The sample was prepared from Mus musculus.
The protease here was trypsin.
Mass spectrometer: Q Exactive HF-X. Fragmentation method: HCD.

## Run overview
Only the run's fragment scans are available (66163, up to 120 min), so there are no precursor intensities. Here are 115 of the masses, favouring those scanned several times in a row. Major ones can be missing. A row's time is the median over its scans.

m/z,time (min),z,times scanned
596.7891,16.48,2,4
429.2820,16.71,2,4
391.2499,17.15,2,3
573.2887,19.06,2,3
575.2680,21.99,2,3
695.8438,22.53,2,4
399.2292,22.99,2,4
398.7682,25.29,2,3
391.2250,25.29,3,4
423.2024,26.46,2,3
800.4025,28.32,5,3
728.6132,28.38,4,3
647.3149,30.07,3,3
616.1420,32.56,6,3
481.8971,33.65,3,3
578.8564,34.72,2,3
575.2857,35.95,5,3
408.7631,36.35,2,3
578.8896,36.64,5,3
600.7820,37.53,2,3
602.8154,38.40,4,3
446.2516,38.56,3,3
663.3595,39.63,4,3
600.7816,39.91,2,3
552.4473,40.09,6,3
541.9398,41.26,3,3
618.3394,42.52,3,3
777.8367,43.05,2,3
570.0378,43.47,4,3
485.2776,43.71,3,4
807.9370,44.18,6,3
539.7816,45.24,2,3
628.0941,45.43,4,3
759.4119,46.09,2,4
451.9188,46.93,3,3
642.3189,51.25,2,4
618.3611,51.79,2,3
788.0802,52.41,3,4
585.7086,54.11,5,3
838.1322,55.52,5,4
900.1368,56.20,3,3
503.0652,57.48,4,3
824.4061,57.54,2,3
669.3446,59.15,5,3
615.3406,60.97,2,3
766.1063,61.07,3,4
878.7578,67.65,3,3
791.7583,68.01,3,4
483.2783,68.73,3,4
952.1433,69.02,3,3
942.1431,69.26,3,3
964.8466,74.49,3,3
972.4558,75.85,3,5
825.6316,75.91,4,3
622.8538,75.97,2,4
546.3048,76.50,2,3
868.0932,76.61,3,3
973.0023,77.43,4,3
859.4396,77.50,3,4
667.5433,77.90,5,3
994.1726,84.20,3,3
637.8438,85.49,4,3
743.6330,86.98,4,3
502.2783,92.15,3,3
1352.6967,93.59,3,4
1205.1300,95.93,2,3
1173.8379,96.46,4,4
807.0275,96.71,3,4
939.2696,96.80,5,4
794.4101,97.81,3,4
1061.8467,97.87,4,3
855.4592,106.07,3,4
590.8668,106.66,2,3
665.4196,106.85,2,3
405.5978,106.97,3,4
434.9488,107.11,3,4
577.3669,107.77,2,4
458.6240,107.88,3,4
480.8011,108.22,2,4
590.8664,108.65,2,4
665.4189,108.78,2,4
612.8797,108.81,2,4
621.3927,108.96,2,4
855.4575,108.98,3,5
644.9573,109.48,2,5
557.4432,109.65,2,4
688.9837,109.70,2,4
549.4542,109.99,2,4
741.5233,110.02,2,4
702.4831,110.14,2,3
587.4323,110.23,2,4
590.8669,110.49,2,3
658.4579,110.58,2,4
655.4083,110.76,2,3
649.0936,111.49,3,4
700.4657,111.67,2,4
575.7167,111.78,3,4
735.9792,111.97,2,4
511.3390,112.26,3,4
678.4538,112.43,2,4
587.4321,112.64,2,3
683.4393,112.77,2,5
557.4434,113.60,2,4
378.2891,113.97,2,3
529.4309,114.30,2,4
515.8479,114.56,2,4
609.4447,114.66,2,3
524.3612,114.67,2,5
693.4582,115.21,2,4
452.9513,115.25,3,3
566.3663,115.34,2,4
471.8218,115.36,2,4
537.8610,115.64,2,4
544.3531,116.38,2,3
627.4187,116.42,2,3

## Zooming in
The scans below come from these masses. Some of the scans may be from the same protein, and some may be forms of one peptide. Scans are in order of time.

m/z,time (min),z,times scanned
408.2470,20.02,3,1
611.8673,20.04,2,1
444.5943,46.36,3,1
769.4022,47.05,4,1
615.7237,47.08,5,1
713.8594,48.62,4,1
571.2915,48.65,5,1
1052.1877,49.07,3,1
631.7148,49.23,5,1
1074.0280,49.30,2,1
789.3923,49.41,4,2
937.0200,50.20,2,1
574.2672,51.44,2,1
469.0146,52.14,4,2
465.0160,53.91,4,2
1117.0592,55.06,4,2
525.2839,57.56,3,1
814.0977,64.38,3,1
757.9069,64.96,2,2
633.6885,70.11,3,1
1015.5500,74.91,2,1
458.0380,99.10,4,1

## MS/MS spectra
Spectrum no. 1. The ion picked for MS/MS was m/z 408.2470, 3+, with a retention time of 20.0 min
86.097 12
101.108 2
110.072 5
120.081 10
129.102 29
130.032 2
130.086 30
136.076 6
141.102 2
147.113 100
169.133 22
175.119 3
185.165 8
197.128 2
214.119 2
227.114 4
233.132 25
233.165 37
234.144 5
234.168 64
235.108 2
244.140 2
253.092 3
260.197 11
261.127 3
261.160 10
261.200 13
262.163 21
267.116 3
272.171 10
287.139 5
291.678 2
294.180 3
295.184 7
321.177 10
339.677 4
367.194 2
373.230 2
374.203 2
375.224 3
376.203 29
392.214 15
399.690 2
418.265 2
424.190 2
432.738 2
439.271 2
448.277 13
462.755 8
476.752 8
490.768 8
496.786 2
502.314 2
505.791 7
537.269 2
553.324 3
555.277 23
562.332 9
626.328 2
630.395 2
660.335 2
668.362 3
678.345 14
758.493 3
Likeliest peptide: VLDHKDRVLK (0.99)
From: Histone deacetylase complex subunit SAP130 (Sap130, Q8BIH0)
Fragment matches:
86.097 Imm-L/I
101.108 Imm-K
110.072 Imm-H
129.102 y1-H2O
130.086 y1-NH3
147.113 y1
185.165 a2
260.197 y2
375.224 y9+++
432.738 b7++
439.271 y7-H2O++
448.277 y7++
496.786 y8-H2O++
505.791 y8++
553.324 y9-H2O++
562.332 y9++
630.395 y5
758.493 y6

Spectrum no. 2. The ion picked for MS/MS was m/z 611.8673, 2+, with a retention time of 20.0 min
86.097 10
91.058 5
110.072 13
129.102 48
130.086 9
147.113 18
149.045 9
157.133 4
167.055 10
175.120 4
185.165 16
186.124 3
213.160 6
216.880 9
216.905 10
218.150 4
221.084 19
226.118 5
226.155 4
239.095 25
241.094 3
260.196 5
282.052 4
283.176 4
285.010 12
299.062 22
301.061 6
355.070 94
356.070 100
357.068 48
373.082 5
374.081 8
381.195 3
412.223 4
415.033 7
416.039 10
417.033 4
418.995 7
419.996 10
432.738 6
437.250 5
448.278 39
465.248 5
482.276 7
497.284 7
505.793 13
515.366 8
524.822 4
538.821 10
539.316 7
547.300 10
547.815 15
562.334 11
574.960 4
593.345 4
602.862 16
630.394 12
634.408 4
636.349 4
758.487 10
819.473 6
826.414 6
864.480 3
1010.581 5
Same neutral mass as scan 1, at another charge and at about the same time. Shared peaks include scan 1's b7++, y1, y2, y5, y6, y7++, y8++ and y9++.
Likeliest peptide: VLDHKDRVLK (0.99)
From: Histone deacetylase complex subunit SAP130 (Sap130, Q8BIH0)
Fragment matches:
86.097 Imm-L/I
110.072 Imm-H
129.102 y1-H2O
130.086 y1-NH3
147.113 y1
185.165 a2
213.160 b2
260.196 y2
432.738 b7++
437.250 a4
448.278 y7++
465.248 b4
482.276 b8++
497.284 y8-NH3++
505.793 y8++
515.366 y4
538.821 b9++
562.334 y9++
593.345 b5
602.862 p-H2O++
630.394 y5
758.487 y6
864.480 b7
1010.581 y8

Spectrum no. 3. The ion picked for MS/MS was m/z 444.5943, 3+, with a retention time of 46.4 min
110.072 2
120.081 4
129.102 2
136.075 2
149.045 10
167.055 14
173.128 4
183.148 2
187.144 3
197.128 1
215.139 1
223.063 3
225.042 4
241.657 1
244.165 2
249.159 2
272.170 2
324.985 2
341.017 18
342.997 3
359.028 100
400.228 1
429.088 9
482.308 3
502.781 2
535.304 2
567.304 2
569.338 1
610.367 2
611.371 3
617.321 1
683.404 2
Likeliest peptide: ITLPSHPALGTPK (0.90)
From: Histone deacetylase complex subunit SAP130 (Sap130, Q8BIH0)
Fragment matches:
110.072 Imm-H
129.102 y1-H2O
187.144 a2
197.128 b2-H2O
215.139 b2
244.165 y2
249.159 y5-H2O++
400.228 b8-H2O++
502.781 y10++
569.338 y6-NH3
683.404 y7

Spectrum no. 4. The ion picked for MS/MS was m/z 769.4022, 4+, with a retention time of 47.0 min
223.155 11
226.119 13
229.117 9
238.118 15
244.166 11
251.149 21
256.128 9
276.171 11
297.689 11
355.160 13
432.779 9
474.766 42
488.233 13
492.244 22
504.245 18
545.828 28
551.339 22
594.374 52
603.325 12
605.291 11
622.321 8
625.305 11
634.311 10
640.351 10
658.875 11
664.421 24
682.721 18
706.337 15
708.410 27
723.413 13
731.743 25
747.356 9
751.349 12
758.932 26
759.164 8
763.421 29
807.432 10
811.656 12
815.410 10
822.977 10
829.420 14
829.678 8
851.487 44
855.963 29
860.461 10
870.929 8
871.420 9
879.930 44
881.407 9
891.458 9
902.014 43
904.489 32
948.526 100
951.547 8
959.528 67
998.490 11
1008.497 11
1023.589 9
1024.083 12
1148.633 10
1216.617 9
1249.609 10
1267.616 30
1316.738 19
Likeliest peptide: HLEELEEKSATPPPAEPASLPQEPPKPR (0.99)
From: a variant or close relative of Ras GTPase-activating protein-binding protein 2 (G3bp2, P97379)
Fragment matches:
223.155 a2
226.119 internal PQ
238.118 internal PAS-H2O
251.149 b2
256.128 internal PAS
297.689 y5++
355.160 internal PQE
474.766 y8++
492.244 internal PPPAE
594.374 y5
603.325 y17+++
622.321 b5
625.305 b11-H2O++
634.311 b11++
658.875 y12++
723.413 y6
751.349 b6
807.432 y15++
815.410 b15++
855.963 y16++
870.929 b16-H2O++
871.420 b16-NH3++
879.930 b16++
904.489 y17++
948.526 y8
998.490 b19-H2O++
1008.497 b8
1148.633 y10
1249.609 b11-H2O
1267.616 b11
1316.738 y12

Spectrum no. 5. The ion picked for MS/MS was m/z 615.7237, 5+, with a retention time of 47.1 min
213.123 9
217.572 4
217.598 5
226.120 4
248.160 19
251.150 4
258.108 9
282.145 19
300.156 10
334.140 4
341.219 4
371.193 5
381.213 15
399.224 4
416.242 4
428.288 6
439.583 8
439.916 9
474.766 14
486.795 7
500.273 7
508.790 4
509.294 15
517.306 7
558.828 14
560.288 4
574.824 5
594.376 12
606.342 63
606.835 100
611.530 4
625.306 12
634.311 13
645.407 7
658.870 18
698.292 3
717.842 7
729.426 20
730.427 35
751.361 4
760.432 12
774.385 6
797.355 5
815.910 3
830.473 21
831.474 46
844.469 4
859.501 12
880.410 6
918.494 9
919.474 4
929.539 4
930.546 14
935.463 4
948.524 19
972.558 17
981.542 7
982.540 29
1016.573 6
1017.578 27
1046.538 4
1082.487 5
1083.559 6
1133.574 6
Same neutral mass as scan 4, at another charge and at about the same time. The peaks in common include that scan's b2, b6, b11++, y5, y8, y8++ and y12++.
Likeliest peptide: HLEELEEKSATPPPAEPASLPQEPPKPR (0.90)
From: a variant or close relative of Ras GTPase-activating protein-binding protein 2 (G3bp2, P97379)
Fragment matches:
251.150 b2
439.583 y12+++
439.916 y12+++ isotope
474.766 y8++
574.824 y10++
594.376 y5
625.306 b11-H2O++
634.311 b11++
658.870 y12++
751.361 b6
880.410 b7
948.524 y8

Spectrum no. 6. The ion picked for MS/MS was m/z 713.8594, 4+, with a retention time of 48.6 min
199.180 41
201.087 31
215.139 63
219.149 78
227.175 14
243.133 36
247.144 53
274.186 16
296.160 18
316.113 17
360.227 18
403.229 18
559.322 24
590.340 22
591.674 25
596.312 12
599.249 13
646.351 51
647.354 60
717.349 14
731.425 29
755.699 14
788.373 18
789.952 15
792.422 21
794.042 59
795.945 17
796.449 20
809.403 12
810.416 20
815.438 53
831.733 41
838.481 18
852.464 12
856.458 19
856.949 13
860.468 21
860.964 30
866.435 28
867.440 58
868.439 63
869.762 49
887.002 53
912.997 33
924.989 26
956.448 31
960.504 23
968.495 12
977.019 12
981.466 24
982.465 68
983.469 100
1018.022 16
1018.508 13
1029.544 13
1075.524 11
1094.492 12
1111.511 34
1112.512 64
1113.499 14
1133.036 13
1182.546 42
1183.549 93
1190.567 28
Likeliest peptide: FVLLDDDDAEEEGPKPGLGGRRPGGAGK (0.90)
From: Ribosome quality control complex subunit TCF25 (Tcf25, Q8R3L2)
Fragment matches:
219.149 a2
247.144 b2
316.113 internal DAE
360.227 b3
590.340 y13++
717.349 y22+++
731.425 y16++
755.699 y23+++
794.042 y24+++
795.945 y17++
796.449 y17++ isotope
831.733 y25+++
860.468 y18++
860.964 y18++ isotope
924.989 y19++
960.504 y20++
1018.022 y21++
1075.524 y22++
1133.036 y23++
1190.567 y24++
Further peaks fit a co-eluting peptide: ELAEDGYSGVEVR [z=2] - b2 243.133, y2 274.186, y3 403.229, y5 559.322, y6 646.351, y8 866.435, y9 981.466

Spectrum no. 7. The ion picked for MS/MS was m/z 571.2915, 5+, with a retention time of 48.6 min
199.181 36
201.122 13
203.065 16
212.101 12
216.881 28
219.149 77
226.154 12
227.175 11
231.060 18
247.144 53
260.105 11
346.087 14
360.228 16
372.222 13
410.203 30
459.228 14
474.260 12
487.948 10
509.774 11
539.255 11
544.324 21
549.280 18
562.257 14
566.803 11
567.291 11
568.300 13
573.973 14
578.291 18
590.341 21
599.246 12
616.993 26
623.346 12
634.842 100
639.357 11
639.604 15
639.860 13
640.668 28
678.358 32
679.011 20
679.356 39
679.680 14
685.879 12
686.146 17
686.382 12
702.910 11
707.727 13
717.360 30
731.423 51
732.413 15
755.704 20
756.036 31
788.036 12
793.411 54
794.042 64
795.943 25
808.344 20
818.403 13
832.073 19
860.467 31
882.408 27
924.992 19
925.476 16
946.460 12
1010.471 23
Same neutral mass as scan 6, at another charge and at about the same time. The peaks in common include scan 6's y13++, y16++, y17++, y18++, y19++, y22+++, y23+++ and y24+++.
Likeliest peptide: FVLLDDDDAEEEGPKPGLGGRRPGGAGK (0.90)
From: Ribosome quality control complex subunit TCF25 (Tcf25, Q8R3L2)
Fragment matches:
212.101 internal PGG
219.149 a2
247.144 b2
346.087 internal DDD
360.228 b3
487.948 y16+++
573.973 y18+++
590.341 y13++
616.993 y19+++
640.668 y20+++
679.011 y21+++
702.910 y15++
717.360 y22+++
731.423 y16++
755.704 y23+++
756.036 y23+++ isotope
794.042 y24+++
795.943 y17++
818.403 b7
860.467 y18++
924.992 y19++

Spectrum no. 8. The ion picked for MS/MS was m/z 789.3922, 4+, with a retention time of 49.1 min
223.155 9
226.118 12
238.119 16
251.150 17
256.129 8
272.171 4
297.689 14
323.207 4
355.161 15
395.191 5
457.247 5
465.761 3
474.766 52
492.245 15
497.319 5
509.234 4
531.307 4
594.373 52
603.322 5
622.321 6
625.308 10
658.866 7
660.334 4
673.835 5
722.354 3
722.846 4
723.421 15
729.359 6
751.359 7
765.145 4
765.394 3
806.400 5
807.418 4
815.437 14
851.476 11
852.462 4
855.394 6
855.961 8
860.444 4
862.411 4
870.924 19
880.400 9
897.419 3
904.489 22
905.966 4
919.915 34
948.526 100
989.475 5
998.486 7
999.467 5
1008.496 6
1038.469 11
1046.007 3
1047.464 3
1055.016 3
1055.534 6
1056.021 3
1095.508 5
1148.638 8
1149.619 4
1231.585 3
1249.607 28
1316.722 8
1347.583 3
Compared with scan 5, this peptide measures about 79.96 Da heavier. The peaks in common include scan 5's b2, b6, b7, y5, y8, y8++ and y12++.
Likeliest peptide: HLEELEEKS(ph)ATPPPAEPASLPQEPPKPR (0.65); or HLEELEEKSAT(ph)PPPAEPASLPQEPPKPR (0.35)
From: a variant or close relative of Ras GTPase-activating protein-binding protein 2 (G3bp2, P97379)
Fragment matches for the first candidate:
223.155 a2
226.118 internal PQ
238.119 internal PAS-H2O
251.150 b2
256.129 internal PAS
272.171 y2
297.689 y5++
323.207 internal PPK
355.161 internal PQE
395.191 internal PPAE
465.761 y8-H2O++
474.766 y8++
492.245 internal PPPAE
497.319 y4
509.234 b4
531.307 y9++
594.373 y5
603.322 y17+++
622.321 b5
625.308 b11-H3PO4++
658.866 y12++
673.835 b12-H3PO4++
722.354 b13-H3PO4++
723.421 y6
751.359 b6
806.400 b15-H3PO4++
851.476 y7
855.394 b15++
855.961 y16++
870.924 b16-H3PO4++
880.400 b7
904.489 y17++
919.915 b16++
948.526 y8
998.486 b19-H3PO4++
1008.496 b8
1038.469 b19-H2O++
1047.464 b19++
1055.016 b20-H3PO4++
1095.508 b20-NH3++
1148.638 y10
1249.607 b11-H3PO4
1316.722 y12
1347.583 b11

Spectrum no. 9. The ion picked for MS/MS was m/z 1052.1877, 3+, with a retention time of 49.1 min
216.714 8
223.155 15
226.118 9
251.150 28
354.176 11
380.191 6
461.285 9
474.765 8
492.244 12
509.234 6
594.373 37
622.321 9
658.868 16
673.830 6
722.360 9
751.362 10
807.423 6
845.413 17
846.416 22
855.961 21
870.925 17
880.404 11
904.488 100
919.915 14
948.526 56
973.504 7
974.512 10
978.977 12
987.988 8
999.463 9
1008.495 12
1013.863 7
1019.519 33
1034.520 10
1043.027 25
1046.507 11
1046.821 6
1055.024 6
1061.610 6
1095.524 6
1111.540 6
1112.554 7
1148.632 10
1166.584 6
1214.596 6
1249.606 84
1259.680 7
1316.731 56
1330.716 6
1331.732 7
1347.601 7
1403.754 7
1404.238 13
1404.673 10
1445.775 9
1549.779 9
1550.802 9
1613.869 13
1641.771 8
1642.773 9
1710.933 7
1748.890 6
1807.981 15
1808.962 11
Relative to scan 5, the neutral mass is about 79.96 Da heavier. Shared peaks include that scan's b2, b6, b7, y5, y8, y8++ and y12++.
Likeliest peptide: HLEELEEKSAT(ph)PPPAEPASLPQEPPKPR (0.80); or HLEELEEKS(ph)ATPPPAEPASLPQEPPKPR (0.15)
From: a variant or close relative of Ras GTPase-activating protein-binding protein 2 (G3bp2, P97379)
Fragment matches for the first candidate:
223.155 a2
226.118 internal PQ
251.150 b2
380.191 b3
474.765 y8++
492.244 internal PPPAE
509.234 b4
594.373 y5
622.321 b5
658.868 y12++
673.830 b12-H3PO4++
722.360 b13-H3PO4++
751.362 b6
807.423 y15++
855.961 y16++
870.925 b16-H3PO4++
880.404 b7
904.488 y17++
919.915 b16++
948.526 y8
1008.495 b8
1019.519 p-H3PO4+++
1046.507 p-NH3+++
1055.024 b20-H3PO4++
1061.610 y9
1095.524 b9
1148.632 y10
1166.584 b10
1249.606 b11-H3PO4
1316.731 y12
1347.601 b11
1445.775 y13
1613.869 y15
1710.933 y16
1807.981 y17

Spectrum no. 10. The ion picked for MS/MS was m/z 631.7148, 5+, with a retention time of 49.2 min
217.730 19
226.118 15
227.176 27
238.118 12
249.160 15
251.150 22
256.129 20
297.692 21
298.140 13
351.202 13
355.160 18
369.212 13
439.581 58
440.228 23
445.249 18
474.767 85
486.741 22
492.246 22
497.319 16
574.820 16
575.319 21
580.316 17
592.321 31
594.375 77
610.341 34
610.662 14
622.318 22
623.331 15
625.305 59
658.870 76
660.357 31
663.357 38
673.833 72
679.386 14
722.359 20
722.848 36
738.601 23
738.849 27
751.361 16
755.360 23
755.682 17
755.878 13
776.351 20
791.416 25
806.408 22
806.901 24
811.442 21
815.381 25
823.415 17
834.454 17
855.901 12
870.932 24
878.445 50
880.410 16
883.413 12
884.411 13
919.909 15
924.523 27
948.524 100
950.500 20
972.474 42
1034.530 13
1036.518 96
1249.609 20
Relative to scan 5, the neutral mass is about 79.96 Da heavier. Recurring here: scan 5's b6, b7, y5, y8, y8++, y10++, y12++ and y12+++.
Likeliest peptide: HLEELEEKS(ph)ATPPPAEPASLPQEPPKPR (0.50); or HLEELEEKSAT(ph)PPPAEPASLPQEPPKPR (0.45)
From: a variant or close relative of Ras GTPase-activating protein-binding protein 2 (G3bp2, P97379)
Fragment matches for the first candidate:
226.118 internal PQ
238.118 internal PAS-H2O
249.160 y4++
251.150 b2
256.129 internal PAS
297.692 y5++
298.140 internal PAE
355.160 internal PQE
369.212 internal PASL
439.581 y12+++
474.767 y8++
492.246 internal PPPAE
497.319 y4
574.820 y10++
575.319 y10++ isotope
594.375 y5
610.341 y11++
622.318 b5
625.305 b11-H3PO4++
658.870 y12++
673.833 b12-H3PO4++
722.359 b13-H3PO4++
751.361 b6
806.408 b15-H3PO4++
834.454 y7-NH3
870.932 b16-H3PO4++
880.410 b7
919.909 b16++
948.524 y8
1249.609 b11-H3PO4

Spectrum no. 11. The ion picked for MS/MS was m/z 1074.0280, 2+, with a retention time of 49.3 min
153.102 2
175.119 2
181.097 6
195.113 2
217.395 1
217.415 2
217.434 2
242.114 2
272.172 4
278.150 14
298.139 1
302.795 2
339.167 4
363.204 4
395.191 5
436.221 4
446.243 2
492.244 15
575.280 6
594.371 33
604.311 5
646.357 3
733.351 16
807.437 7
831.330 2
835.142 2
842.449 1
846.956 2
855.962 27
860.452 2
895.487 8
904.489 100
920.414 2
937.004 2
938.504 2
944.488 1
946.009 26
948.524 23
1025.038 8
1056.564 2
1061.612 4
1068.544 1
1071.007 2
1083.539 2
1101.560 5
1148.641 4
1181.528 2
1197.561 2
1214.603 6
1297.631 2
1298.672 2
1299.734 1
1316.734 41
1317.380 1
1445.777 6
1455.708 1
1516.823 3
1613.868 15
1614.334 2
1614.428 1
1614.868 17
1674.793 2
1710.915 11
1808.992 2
Relative to scan 4, this peptide measures about 927.54 Da lighter. Shared peaks include scan 4's y5, y8, y10, y12, y15++, y16++ and y17++.
Likeliest peptide: SAT(ph)PPPAEPASLPQEPPKPR (0.85); or S(ph)ATPPPAEPASLPQEPPKPR (0.10)
From: a variant or close relative of Ras GTPase-activating protein-binding protein 2 (G3bp2, P97379)
Fragment matches for the first candidate:
175.119 y1
195.113 internal PP
242.114 b3-H3PO4
272.172 y2
298.139 internal PAE
339.167 b4-H3PO4
363.204 internal PPPA
395.191 internal PPAE
436.221 b5-H3PO4
492.244 internal PPPAE
594.371 y5
604.311 b7-H3PO4
733.351 b8-H3PO4
807.437 y15++
831.330 b8
846.956 y16-H2O++
855.962 y16++
895.487 y17-H2O++
904.489 y17++
946.009 y18-H3PO4++
948.524 y8
1025.038 p-H3PO4++
1061.612 y9
1101.560 b12-H3PO4
1148.641 y10
1181.528 b12-H2O
1316.734 y12
1445.777 y13
1455.708 b15-H3PO4
1516.823 y14
1613.868 y15
1614.868 y15 isotope
1710.915 y16

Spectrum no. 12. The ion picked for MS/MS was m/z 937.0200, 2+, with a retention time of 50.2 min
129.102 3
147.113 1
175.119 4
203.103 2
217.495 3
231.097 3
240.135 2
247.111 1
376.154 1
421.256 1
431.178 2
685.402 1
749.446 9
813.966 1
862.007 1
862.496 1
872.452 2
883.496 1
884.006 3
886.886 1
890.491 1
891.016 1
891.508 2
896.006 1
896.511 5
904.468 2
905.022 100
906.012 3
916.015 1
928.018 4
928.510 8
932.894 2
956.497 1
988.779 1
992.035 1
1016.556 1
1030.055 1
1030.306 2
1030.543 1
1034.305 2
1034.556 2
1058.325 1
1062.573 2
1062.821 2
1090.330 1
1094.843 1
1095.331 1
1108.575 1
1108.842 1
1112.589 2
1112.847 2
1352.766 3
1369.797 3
Likeliest peptide: VM(ox)EKPSPLLVGREFVR (0.90)
From: Ras GTPase-activating protein-binding protein 2 (G3bp2, P97379) (or a close relative)
Fragment matches:
175.119 y1
247.111 b2
376.154 b3
421.256 y3
685.402 y12++
749.446 y13++
813.966 y14++
862.496 y7
905.022 p-CH4SO++
928.018 p-H2O++
928.510 p-NH3++
1352.766 y12-NH3
1369.797 y12

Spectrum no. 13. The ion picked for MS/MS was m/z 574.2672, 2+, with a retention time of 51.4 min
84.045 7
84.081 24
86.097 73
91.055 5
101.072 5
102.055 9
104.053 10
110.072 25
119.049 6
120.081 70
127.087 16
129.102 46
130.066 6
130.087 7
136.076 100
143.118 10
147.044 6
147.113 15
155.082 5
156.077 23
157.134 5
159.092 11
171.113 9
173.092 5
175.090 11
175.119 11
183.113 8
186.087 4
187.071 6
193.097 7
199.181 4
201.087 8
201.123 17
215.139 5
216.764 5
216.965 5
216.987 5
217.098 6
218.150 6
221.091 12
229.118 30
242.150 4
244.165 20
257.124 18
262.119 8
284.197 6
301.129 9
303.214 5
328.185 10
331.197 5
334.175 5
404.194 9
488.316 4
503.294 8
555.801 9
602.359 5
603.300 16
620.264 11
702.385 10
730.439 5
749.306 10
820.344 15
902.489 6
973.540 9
Likeliest peptide: LDVAESEFTH (0.99)
From: Phosphatidylinositol 4-phosphate 5-kinase type-1 alpha (Pip5k1a, P70182)
Fragment matches:
84.045 Imm-E-H2O
86.097 Imm-L/I
102.055 Imm-E
110.072 Imm-H
120.081 Imm-F
156.077 y1
201.123 a2
229.118 b2
257.124 y2
328.185 b3
404.194 y3
620.264 y5
749.306 y6
820.344 y7

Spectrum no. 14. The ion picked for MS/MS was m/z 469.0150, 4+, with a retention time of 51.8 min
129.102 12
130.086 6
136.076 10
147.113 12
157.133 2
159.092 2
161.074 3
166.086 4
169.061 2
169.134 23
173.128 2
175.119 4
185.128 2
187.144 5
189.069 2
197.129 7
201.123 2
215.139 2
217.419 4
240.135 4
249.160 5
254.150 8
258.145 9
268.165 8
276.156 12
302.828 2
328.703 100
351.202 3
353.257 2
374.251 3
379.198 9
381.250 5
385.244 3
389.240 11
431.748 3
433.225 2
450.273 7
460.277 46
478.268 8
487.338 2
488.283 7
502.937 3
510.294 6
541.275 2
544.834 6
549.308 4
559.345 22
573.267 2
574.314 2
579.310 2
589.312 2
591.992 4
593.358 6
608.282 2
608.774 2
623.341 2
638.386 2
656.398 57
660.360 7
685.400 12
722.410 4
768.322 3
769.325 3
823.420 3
Likeliest peptide: VM(ox)EKPSPLLVGREFVR (0.90)
From: Ras GTPase-activating protein-binding protein 2 (G3bp2, P97379) (or a close relative)
Fragment matches:
175.119 y1
431.748 y7++
544.834 y9++
591.992 y15+++
593.358 y10++
685.400 y12++

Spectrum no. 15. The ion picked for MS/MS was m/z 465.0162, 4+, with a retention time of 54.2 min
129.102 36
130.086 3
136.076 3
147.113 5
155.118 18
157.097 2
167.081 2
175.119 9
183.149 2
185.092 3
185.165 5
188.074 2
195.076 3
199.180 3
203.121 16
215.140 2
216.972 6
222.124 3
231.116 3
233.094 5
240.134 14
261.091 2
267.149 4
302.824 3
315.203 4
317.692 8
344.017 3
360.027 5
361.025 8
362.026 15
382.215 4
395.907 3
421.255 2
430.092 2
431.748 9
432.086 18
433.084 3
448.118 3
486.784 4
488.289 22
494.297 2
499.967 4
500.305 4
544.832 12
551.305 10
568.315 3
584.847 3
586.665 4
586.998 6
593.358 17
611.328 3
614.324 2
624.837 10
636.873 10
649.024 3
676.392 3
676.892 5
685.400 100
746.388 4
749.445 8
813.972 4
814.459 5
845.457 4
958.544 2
Compared with scan 12, this peptide measures about 15.99 Da lighter. Recurring here: that scan's y1, y3, y12++, y13++ and y14++. Moved by the same mass: that scan's b2 to 231.116.
Likeliest peptide: VMEKPSPLLVGREFVR (0.99)
From: Ras GTPase-activating protein-binding protein 2 (G3bp2, P97379) (or a close relative)
Fragment matches:
129.102 internal VG-CO
157.097 internal VG
167.081 internal PS-H2O
175.119 y1
185.092 internal PS
203.121 a2
231.116 b2
233.094 internal ME-CO
261.091 internal ME
382.215 y6++
395.907 y10+++
421.255 y3
431.748 y7++
488.289 y8++
499.967 y13+++
500.305 y13+++ isotope
544.832 y9++
584.847 y10-NH3++
586.665 y15+++
586.998 y15+++ isotope
593.358 y10++
636.873 y11++
676.392 y12-H2O++
676.892 y12-NH3++
685.400 y12++
746.388 y6-NH3
749.445 y13++
813.972 y14++
845.457 y7-NH3
958.544 y8-NH3

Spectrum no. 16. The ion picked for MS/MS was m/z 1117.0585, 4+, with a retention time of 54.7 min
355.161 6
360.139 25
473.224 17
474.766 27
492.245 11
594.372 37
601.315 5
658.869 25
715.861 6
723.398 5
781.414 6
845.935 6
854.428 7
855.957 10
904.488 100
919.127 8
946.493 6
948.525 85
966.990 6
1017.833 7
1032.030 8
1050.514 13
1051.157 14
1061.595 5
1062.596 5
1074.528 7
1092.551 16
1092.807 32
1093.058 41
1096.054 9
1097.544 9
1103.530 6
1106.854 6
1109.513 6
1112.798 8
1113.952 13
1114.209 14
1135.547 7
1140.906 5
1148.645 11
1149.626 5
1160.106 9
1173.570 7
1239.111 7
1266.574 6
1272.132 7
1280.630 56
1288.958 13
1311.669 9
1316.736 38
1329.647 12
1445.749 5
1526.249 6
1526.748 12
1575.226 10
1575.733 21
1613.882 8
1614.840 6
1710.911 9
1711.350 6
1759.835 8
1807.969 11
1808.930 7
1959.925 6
Likeliest peptide: TEELKPQVEEKHLEELEEKS(ph)ATPPPAEPASLPQEPPKPR (0.45); or TEELKPQVEEKHLEELEEKSAT(ph)PPPAEPASLPQEPPKPR (0.35)
From: a variant or close relative of Ras GTPase-activating protein-binding protein 2 (G3bp2, P97379)
Fragment matches for the first candidate:
355.161 internal PQE
360.139 b3
473.224 b4
474.766 y8++
492.245 internal PPPAE
594.372 y5
601.315 b5
658.869 y12++
715.861 b12-H2O++
723.398 y13++
781.414 b13++
845.935 b14++
855.957 y16++
904.488 y17++
946.493 y18-NH3++
948.525 y8
966.990 b16++
1050.514 b27+++
1061.595 y9
1062.596 y9 isotope
1092.551 p-H3PO4++++
1092.807 p-H3PO4++++ isotope
1093.058 p-H3PO4++++ 2nd isotope
1096.054 b18++
1112.798 p-NH3++++
1135.547 b30+++
1148.645 y10
1160.106 b19++
1280.630 b22-H3PO4++
1288.958 y34+++
1311.669 b11
1316.736 y12
1329.647 b22++
1445.749 y13
1526.249 b27-H3PO4++
1526.748 b27-H3PO4++ isotope
1575.226 b27++
1575.733 b27++ isotope
1613.882 y15
1710.911 y16
1807.969 y17

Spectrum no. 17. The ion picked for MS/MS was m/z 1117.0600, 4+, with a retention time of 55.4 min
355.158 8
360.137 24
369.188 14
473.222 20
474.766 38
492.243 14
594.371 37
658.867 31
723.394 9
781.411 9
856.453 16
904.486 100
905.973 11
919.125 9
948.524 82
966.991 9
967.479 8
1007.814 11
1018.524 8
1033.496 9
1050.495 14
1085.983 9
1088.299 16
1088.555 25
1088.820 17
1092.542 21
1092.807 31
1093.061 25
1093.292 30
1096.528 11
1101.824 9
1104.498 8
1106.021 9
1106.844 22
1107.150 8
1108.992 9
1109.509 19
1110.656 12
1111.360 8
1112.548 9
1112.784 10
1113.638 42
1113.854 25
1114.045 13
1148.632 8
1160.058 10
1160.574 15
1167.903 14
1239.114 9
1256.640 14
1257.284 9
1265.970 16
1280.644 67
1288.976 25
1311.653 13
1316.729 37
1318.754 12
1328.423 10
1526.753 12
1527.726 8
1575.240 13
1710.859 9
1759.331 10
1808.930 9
Against scan 11, this peptide measures about 2318.17 Da heavier. The peaks in common include that scan's y5, y8, y10, y12 and y17++.
Likeliest peptide: TEELKPQVEEKHLEELEEKSAT(ph)PPPAEPASLPQEPPKPR (0.65); or TEELKPQVEEKHLEELEEKS(ph)ATPPPAEPASLPQEPPKPR (0.20)
From: a variant or close relative of Ras GTPase-activating protein-binding protein 2 (G3bp2, P97379)
Fragment matches for the first candidate:
355.158 internal PQE
360.137 b3
473.222 b4
474.766 y8++
492.243 internal PPPAE
594.371 y5
658.867 y12++
723.394 y13++
781.411 b13++
904.486 y17++
919.125 b23+++
948.524 y8
966.991 b16++
1050.495 b27+++
1112.548 p-H2O++++
1112.784 p-NH3++++
1148.632 y10
1239.114 b21++
1256.640 y33+++
1280.644 b22-H3PO4++
1288.976 y34+++
1311.653 b11
1316.729 y12
1575.240 b27++
1759.331 b31++

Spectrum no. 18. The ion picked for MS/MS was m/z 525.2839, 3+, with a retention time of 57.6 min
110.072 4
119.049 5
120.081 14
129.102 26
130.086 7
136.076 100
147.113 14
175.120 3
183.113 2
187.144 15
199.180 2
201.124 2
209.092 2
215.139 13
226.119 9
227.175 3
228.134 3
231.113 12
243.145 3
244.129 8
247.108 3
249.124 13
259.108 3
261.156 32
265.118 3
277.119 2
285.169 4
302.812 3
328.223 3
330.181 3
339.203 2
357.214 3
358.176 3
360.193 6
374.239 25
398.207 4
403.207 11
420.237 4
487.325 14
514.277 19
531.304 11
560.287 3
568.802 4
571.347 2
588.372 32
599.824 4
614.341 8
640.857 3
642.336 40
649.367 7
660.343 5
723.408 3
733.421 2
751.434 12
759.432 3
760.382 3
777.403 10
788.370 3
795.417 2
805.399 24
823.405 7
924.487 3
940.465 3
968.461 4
Likeliest peptide: EFVRQYYTLLNK (0.99)
From: Ras GTPase-activating protein-binding protein 2 (G3bp2, P97379)
Fragment matches:
120.081 Imm-F
129.102 y1-H2O
130.086 y1-NH3
136.076 Imm-Y
147.113 y1
187.144 internal TL-CO
199.180 internal LL-CO
215.139 internal TL
227.175 internal LL
228.134 internal LN
243.145 y2-H2O
244.129 y2-NH3
247.108 internal YT-H2O
249.124 a2
259.108 b2-H2O
261.156 y2
265.118 internal YT
277.119 b2
285.169 internal RQ
328.223 internal TLL
357.214 y3-NH3
358.176 b3-H2O
374.239 y3
403.207 b6-H2O++
487.325 y4
514.277 b4-H2O
531.304 internal FVRQ
571.347 y5-NH3
588.372 y5
640.857 y10-NH3++
642.336 b5-H2O
649.367 y10++
660.343 b5
733.421 y6-H2O
751.434 y6
795.417 a6
805.399 b6-H2O
823.405 b6
968.461 b7-H2O

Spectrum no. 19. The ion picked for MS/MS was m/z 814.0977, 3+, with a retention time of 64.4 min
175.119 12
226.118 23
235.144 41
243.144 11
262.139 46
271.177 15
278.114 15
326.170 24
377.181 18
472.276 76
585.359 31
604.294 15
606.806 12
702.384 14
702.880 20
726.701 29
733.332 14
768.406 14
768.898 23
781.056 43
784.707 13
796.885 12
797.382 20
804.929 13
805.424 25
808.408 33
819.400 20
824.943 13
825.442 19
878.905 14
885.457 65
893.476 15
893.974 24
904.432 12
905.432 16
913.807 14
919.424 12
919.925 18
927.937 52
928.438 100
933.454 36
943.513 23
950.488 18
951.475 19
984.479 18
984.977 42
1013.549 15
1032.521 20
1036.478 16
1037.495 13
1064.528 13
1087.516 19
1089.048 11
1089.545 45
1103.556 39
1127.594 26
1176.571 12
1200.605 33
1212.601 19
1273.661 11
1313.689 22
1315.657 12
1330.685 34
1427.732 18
Likeliest peptide: EFVRQYYTLLNKAPEYLHR (0.90)
From: Ras GTPase-activating protein-binding protein 2 (G3bp2, P97379)
Fragment matches:
175.119 y1
804.929 b13-H2O++
805.424 b13-NH3++
885.457 y7
1013.549 y8
1087.516 b8
1127.594 y9
1200.605 b9
1313.689 b10
1427.732 b11

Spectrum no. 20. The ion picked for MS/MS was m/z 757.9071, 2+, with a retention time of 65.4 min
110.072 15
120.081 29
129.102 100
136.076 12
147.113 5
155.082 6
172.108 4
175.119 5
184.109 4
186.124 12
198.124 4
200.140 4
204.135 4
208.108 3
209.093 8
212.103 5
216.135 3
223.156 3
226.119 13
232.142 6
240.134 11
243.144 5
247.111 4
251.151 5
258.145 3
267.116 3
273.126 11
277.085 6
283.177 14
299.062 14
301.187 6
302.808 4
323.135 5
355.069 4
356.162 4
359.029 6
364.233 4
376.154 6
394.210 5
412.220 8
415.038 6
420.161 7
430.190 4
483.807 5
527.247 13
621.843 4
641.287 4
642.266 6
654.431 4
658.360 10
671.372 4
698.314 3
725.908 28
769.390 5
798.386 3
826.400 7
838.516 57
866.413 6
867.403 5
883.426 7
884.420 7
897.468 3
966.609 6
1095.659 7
Likeliest peptide: (ac)-MVM(ox)EKPSPLLVGR (0.99)
From: Ras GTPase-activating protein-binding protein 2 (G3bp2, P97379) (or a close relative)
Fragment matches:
175.119 y1
232.142 y2
273.126 b2
356.162 b3-CH4SO
420.161 b3
483.807 y9++
621.843 y11++
654.431 y6
671.372 y12++
725.908 p-CH4SO++
838.516 y8
966.609 y9
1095.659 y10

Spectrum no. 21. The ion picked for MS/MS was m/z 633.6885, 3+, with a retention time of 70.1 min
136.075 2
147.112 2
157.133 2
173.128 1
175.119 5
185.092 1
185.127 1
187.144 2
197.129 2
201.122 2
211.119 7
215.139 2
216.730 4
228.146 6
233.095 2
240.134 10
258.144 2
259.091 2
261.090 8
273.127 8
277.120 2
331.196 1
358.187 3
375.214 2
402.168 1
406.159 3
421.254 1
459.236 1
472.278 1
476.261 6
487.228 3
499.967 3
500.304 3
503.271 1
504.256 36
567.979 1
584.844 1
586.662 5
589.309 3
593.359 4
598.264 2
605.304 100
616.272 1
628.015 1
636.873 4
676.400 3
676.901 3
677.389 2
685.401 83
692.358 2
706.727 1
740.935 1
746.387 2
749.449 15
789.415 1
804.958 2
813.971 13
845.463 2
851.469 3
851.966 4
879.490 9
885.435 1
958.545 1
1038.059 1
Compared with scan 15, the neutral mass is about 42.01 Da heavier. Recurring here: that scan's y3, y10++, y11++, y12++, y13++, y13+++, y14++ and y15+++. Shifted by that mass: that scan's b2 to 273.127.
Likeliest peptide: (ac)-VMEKPSPLLVGREFVR (0.99)
From: Ras GTPase-activating protein-binding protein 2 (G3bp2, P97379) (or a close relative)
Fragment matches:
175.119 y1
273.127 b2
402.168 b3
421.254 y3
499.967 y13+++
500.304 y13+++ isotope
584.844 y10-NH3++
586.662 y15+++
593.359 y10++
628.015 p-NH3+++
636.873 y11++
676.400 y12-H2O++
676.901 y12-H2O++ isotope
685.401 y12++
740.935 y13-NH3++
746.387 y6-NH3
749.449 y13++
804.958 y14-H2O++
813.971 y14++
845.463 y7-NH3
879.490 y15++
958.545 y8-NH3

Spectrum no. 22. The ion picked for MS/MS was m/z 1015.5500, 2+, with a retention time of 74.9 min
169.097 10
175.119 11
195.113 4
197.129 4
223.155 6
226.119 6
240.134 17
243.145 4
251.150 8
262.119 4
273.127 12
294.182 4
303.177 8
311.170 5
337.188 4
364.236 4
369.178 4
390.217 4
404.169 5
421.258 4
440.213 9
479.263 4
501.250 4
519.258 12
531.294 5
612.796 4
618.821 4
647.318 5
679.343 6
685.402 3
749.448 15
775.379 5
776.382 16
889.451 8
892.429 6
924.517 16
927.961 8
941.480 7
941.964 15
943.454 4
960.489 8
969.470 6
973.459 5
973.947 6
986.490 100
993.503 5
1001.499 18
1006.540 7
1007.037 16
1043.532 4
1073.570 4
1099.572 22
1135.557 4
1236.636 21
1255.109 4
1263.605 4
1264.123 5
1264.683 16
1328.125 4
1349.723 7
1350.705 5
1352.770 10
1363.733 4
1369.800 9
Against scan 21, the neutral mass is about 131.04 Da heavier. Shared peaks include scan 21's y1, y3, y12++ and y13++. Moved by the same mass: that scan's b2 to 404.169 (b3 here).
Likeliest peptide: (ac)-MVMEKPSPLLVGREFVR (0.90)
From: Ras GTPase-activating protein-binding protein 2 (G3bp2, P97379) (or a close relative)
Fragment matches:
175.119 y1
273.127 b2
404.169 b3
421.258 y3
519.258 b9-H2O++
685.402 y12++
749.448 y13++
1006.540 p-H2O++
1007.037 p-NH3++
1352.770 y12-NH3
1369.800 y12

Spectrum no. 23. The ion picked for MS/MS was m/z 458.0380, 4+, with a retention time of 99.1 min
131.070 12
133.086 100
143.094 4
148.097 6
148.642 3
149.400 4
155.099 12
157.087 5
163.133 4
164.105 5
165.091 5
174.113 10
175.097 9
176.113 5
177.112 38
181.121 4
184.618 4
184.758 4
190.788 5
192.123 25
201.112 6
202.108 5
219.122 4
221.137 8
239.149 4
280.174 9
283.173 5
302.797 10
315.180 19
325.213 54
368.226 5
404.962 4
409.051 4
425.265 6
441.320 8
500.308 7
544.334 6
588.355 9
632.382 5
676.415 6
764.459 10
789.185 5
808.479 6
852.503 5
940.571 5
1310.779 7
Likeliest peptide: unidentified

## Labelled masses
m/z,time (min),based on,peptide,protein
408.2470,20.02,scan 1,VLDHKDRVLK,Sap130
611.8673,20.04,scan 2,VLDHKDRVLK,Sap130
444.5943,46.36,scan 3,ITLPSHPALGTPK,Sap130
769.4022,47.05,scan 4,HLEELEEKSATPPPAEPASLPQEPPKPR,a variant or close relative of G3bp2
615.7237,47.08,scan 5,HLEELEEKSATPPPAEPASLPQEPPKPR,a variant or close relative of G3bp2
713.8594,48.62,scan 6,FVLLDDDDAEEEGPKPGLGGRRPGGAGK,Tcf25
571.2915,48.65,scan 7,FVLLDDDDAEEEGPKPGLGGRRPGGAGK,Tcf25
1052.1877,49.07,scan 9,HLEELEEKSAT(ph)PPPAEPASLPQEPPKPR (site uncertain),a variant or close relative of G3bp2
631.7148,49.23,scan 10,HLEELEEKS(ph)ATPPPAEPASLPQEPPKPR (site uncertain),a variant or close relative of G3bp2
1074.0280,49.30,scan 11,SAT(ph)PPPAEPASLPQEPPKPR (site uncertain),a variant or close relative of G3bp2
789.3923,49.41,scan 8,HLEELEEKS(ph)ATPPPAEPASLPQEPPKPR (site uncertain),a variant or close relative of G3bp2
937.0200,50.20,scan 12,VM(ox)EKPSPLLVGREFVR,G3bp2 (or a close relative)
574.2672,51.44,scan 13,LDVAESEFTH,Pip5k1a
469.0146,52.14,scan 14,VM(ox)EKPSPLLVGREFVR,G3bp2 (or a close relative)
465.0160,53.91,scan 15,VMEKPSPLLVGREFVR,G3bp2 (or a close relative)
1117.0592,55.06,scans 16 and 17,TEELKPQVEEKHLEELEEKSAT(ph)PPPAEPASLPQEPPKPR (site uncertain),a variant or close relative of G3bp2
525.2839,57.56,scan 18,EFVRQYYTLLNK,G3bp2
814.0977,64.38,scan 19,EFVRQYYTLLNKAPEYLHR,G3bp2
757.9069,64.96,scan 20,(ac)-MVM(ox)EKPSPLLVGR,G3bp2 (or a close relative)
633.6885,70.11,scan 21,(ac)-VMEKPSPLLVGREFVR,G3bp2 (or a close relative)
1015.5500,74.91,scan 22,(ac)-MVMEKPSPLLVGREFVR,G3bp2 (or a close relative)
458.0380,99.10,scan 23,unassigned,-

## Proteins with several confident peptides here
- Scans 1, 2 and 3: 2 peptides of Histone deacetylase complex subunit SAP130 (Sap130, Q8BIH0). These scans cover residues 319-331 and 1028-1037 of its 1057 residues.
- Scans 4, 5, 8, 9, 10, 11, 12, 14, 15, 16, 17, 18, 19, 20, 21 and 22: 8 peptides of Ras GTPase-activating protein-binding protein 2 (G3bp2, P97379) or of its close relatives.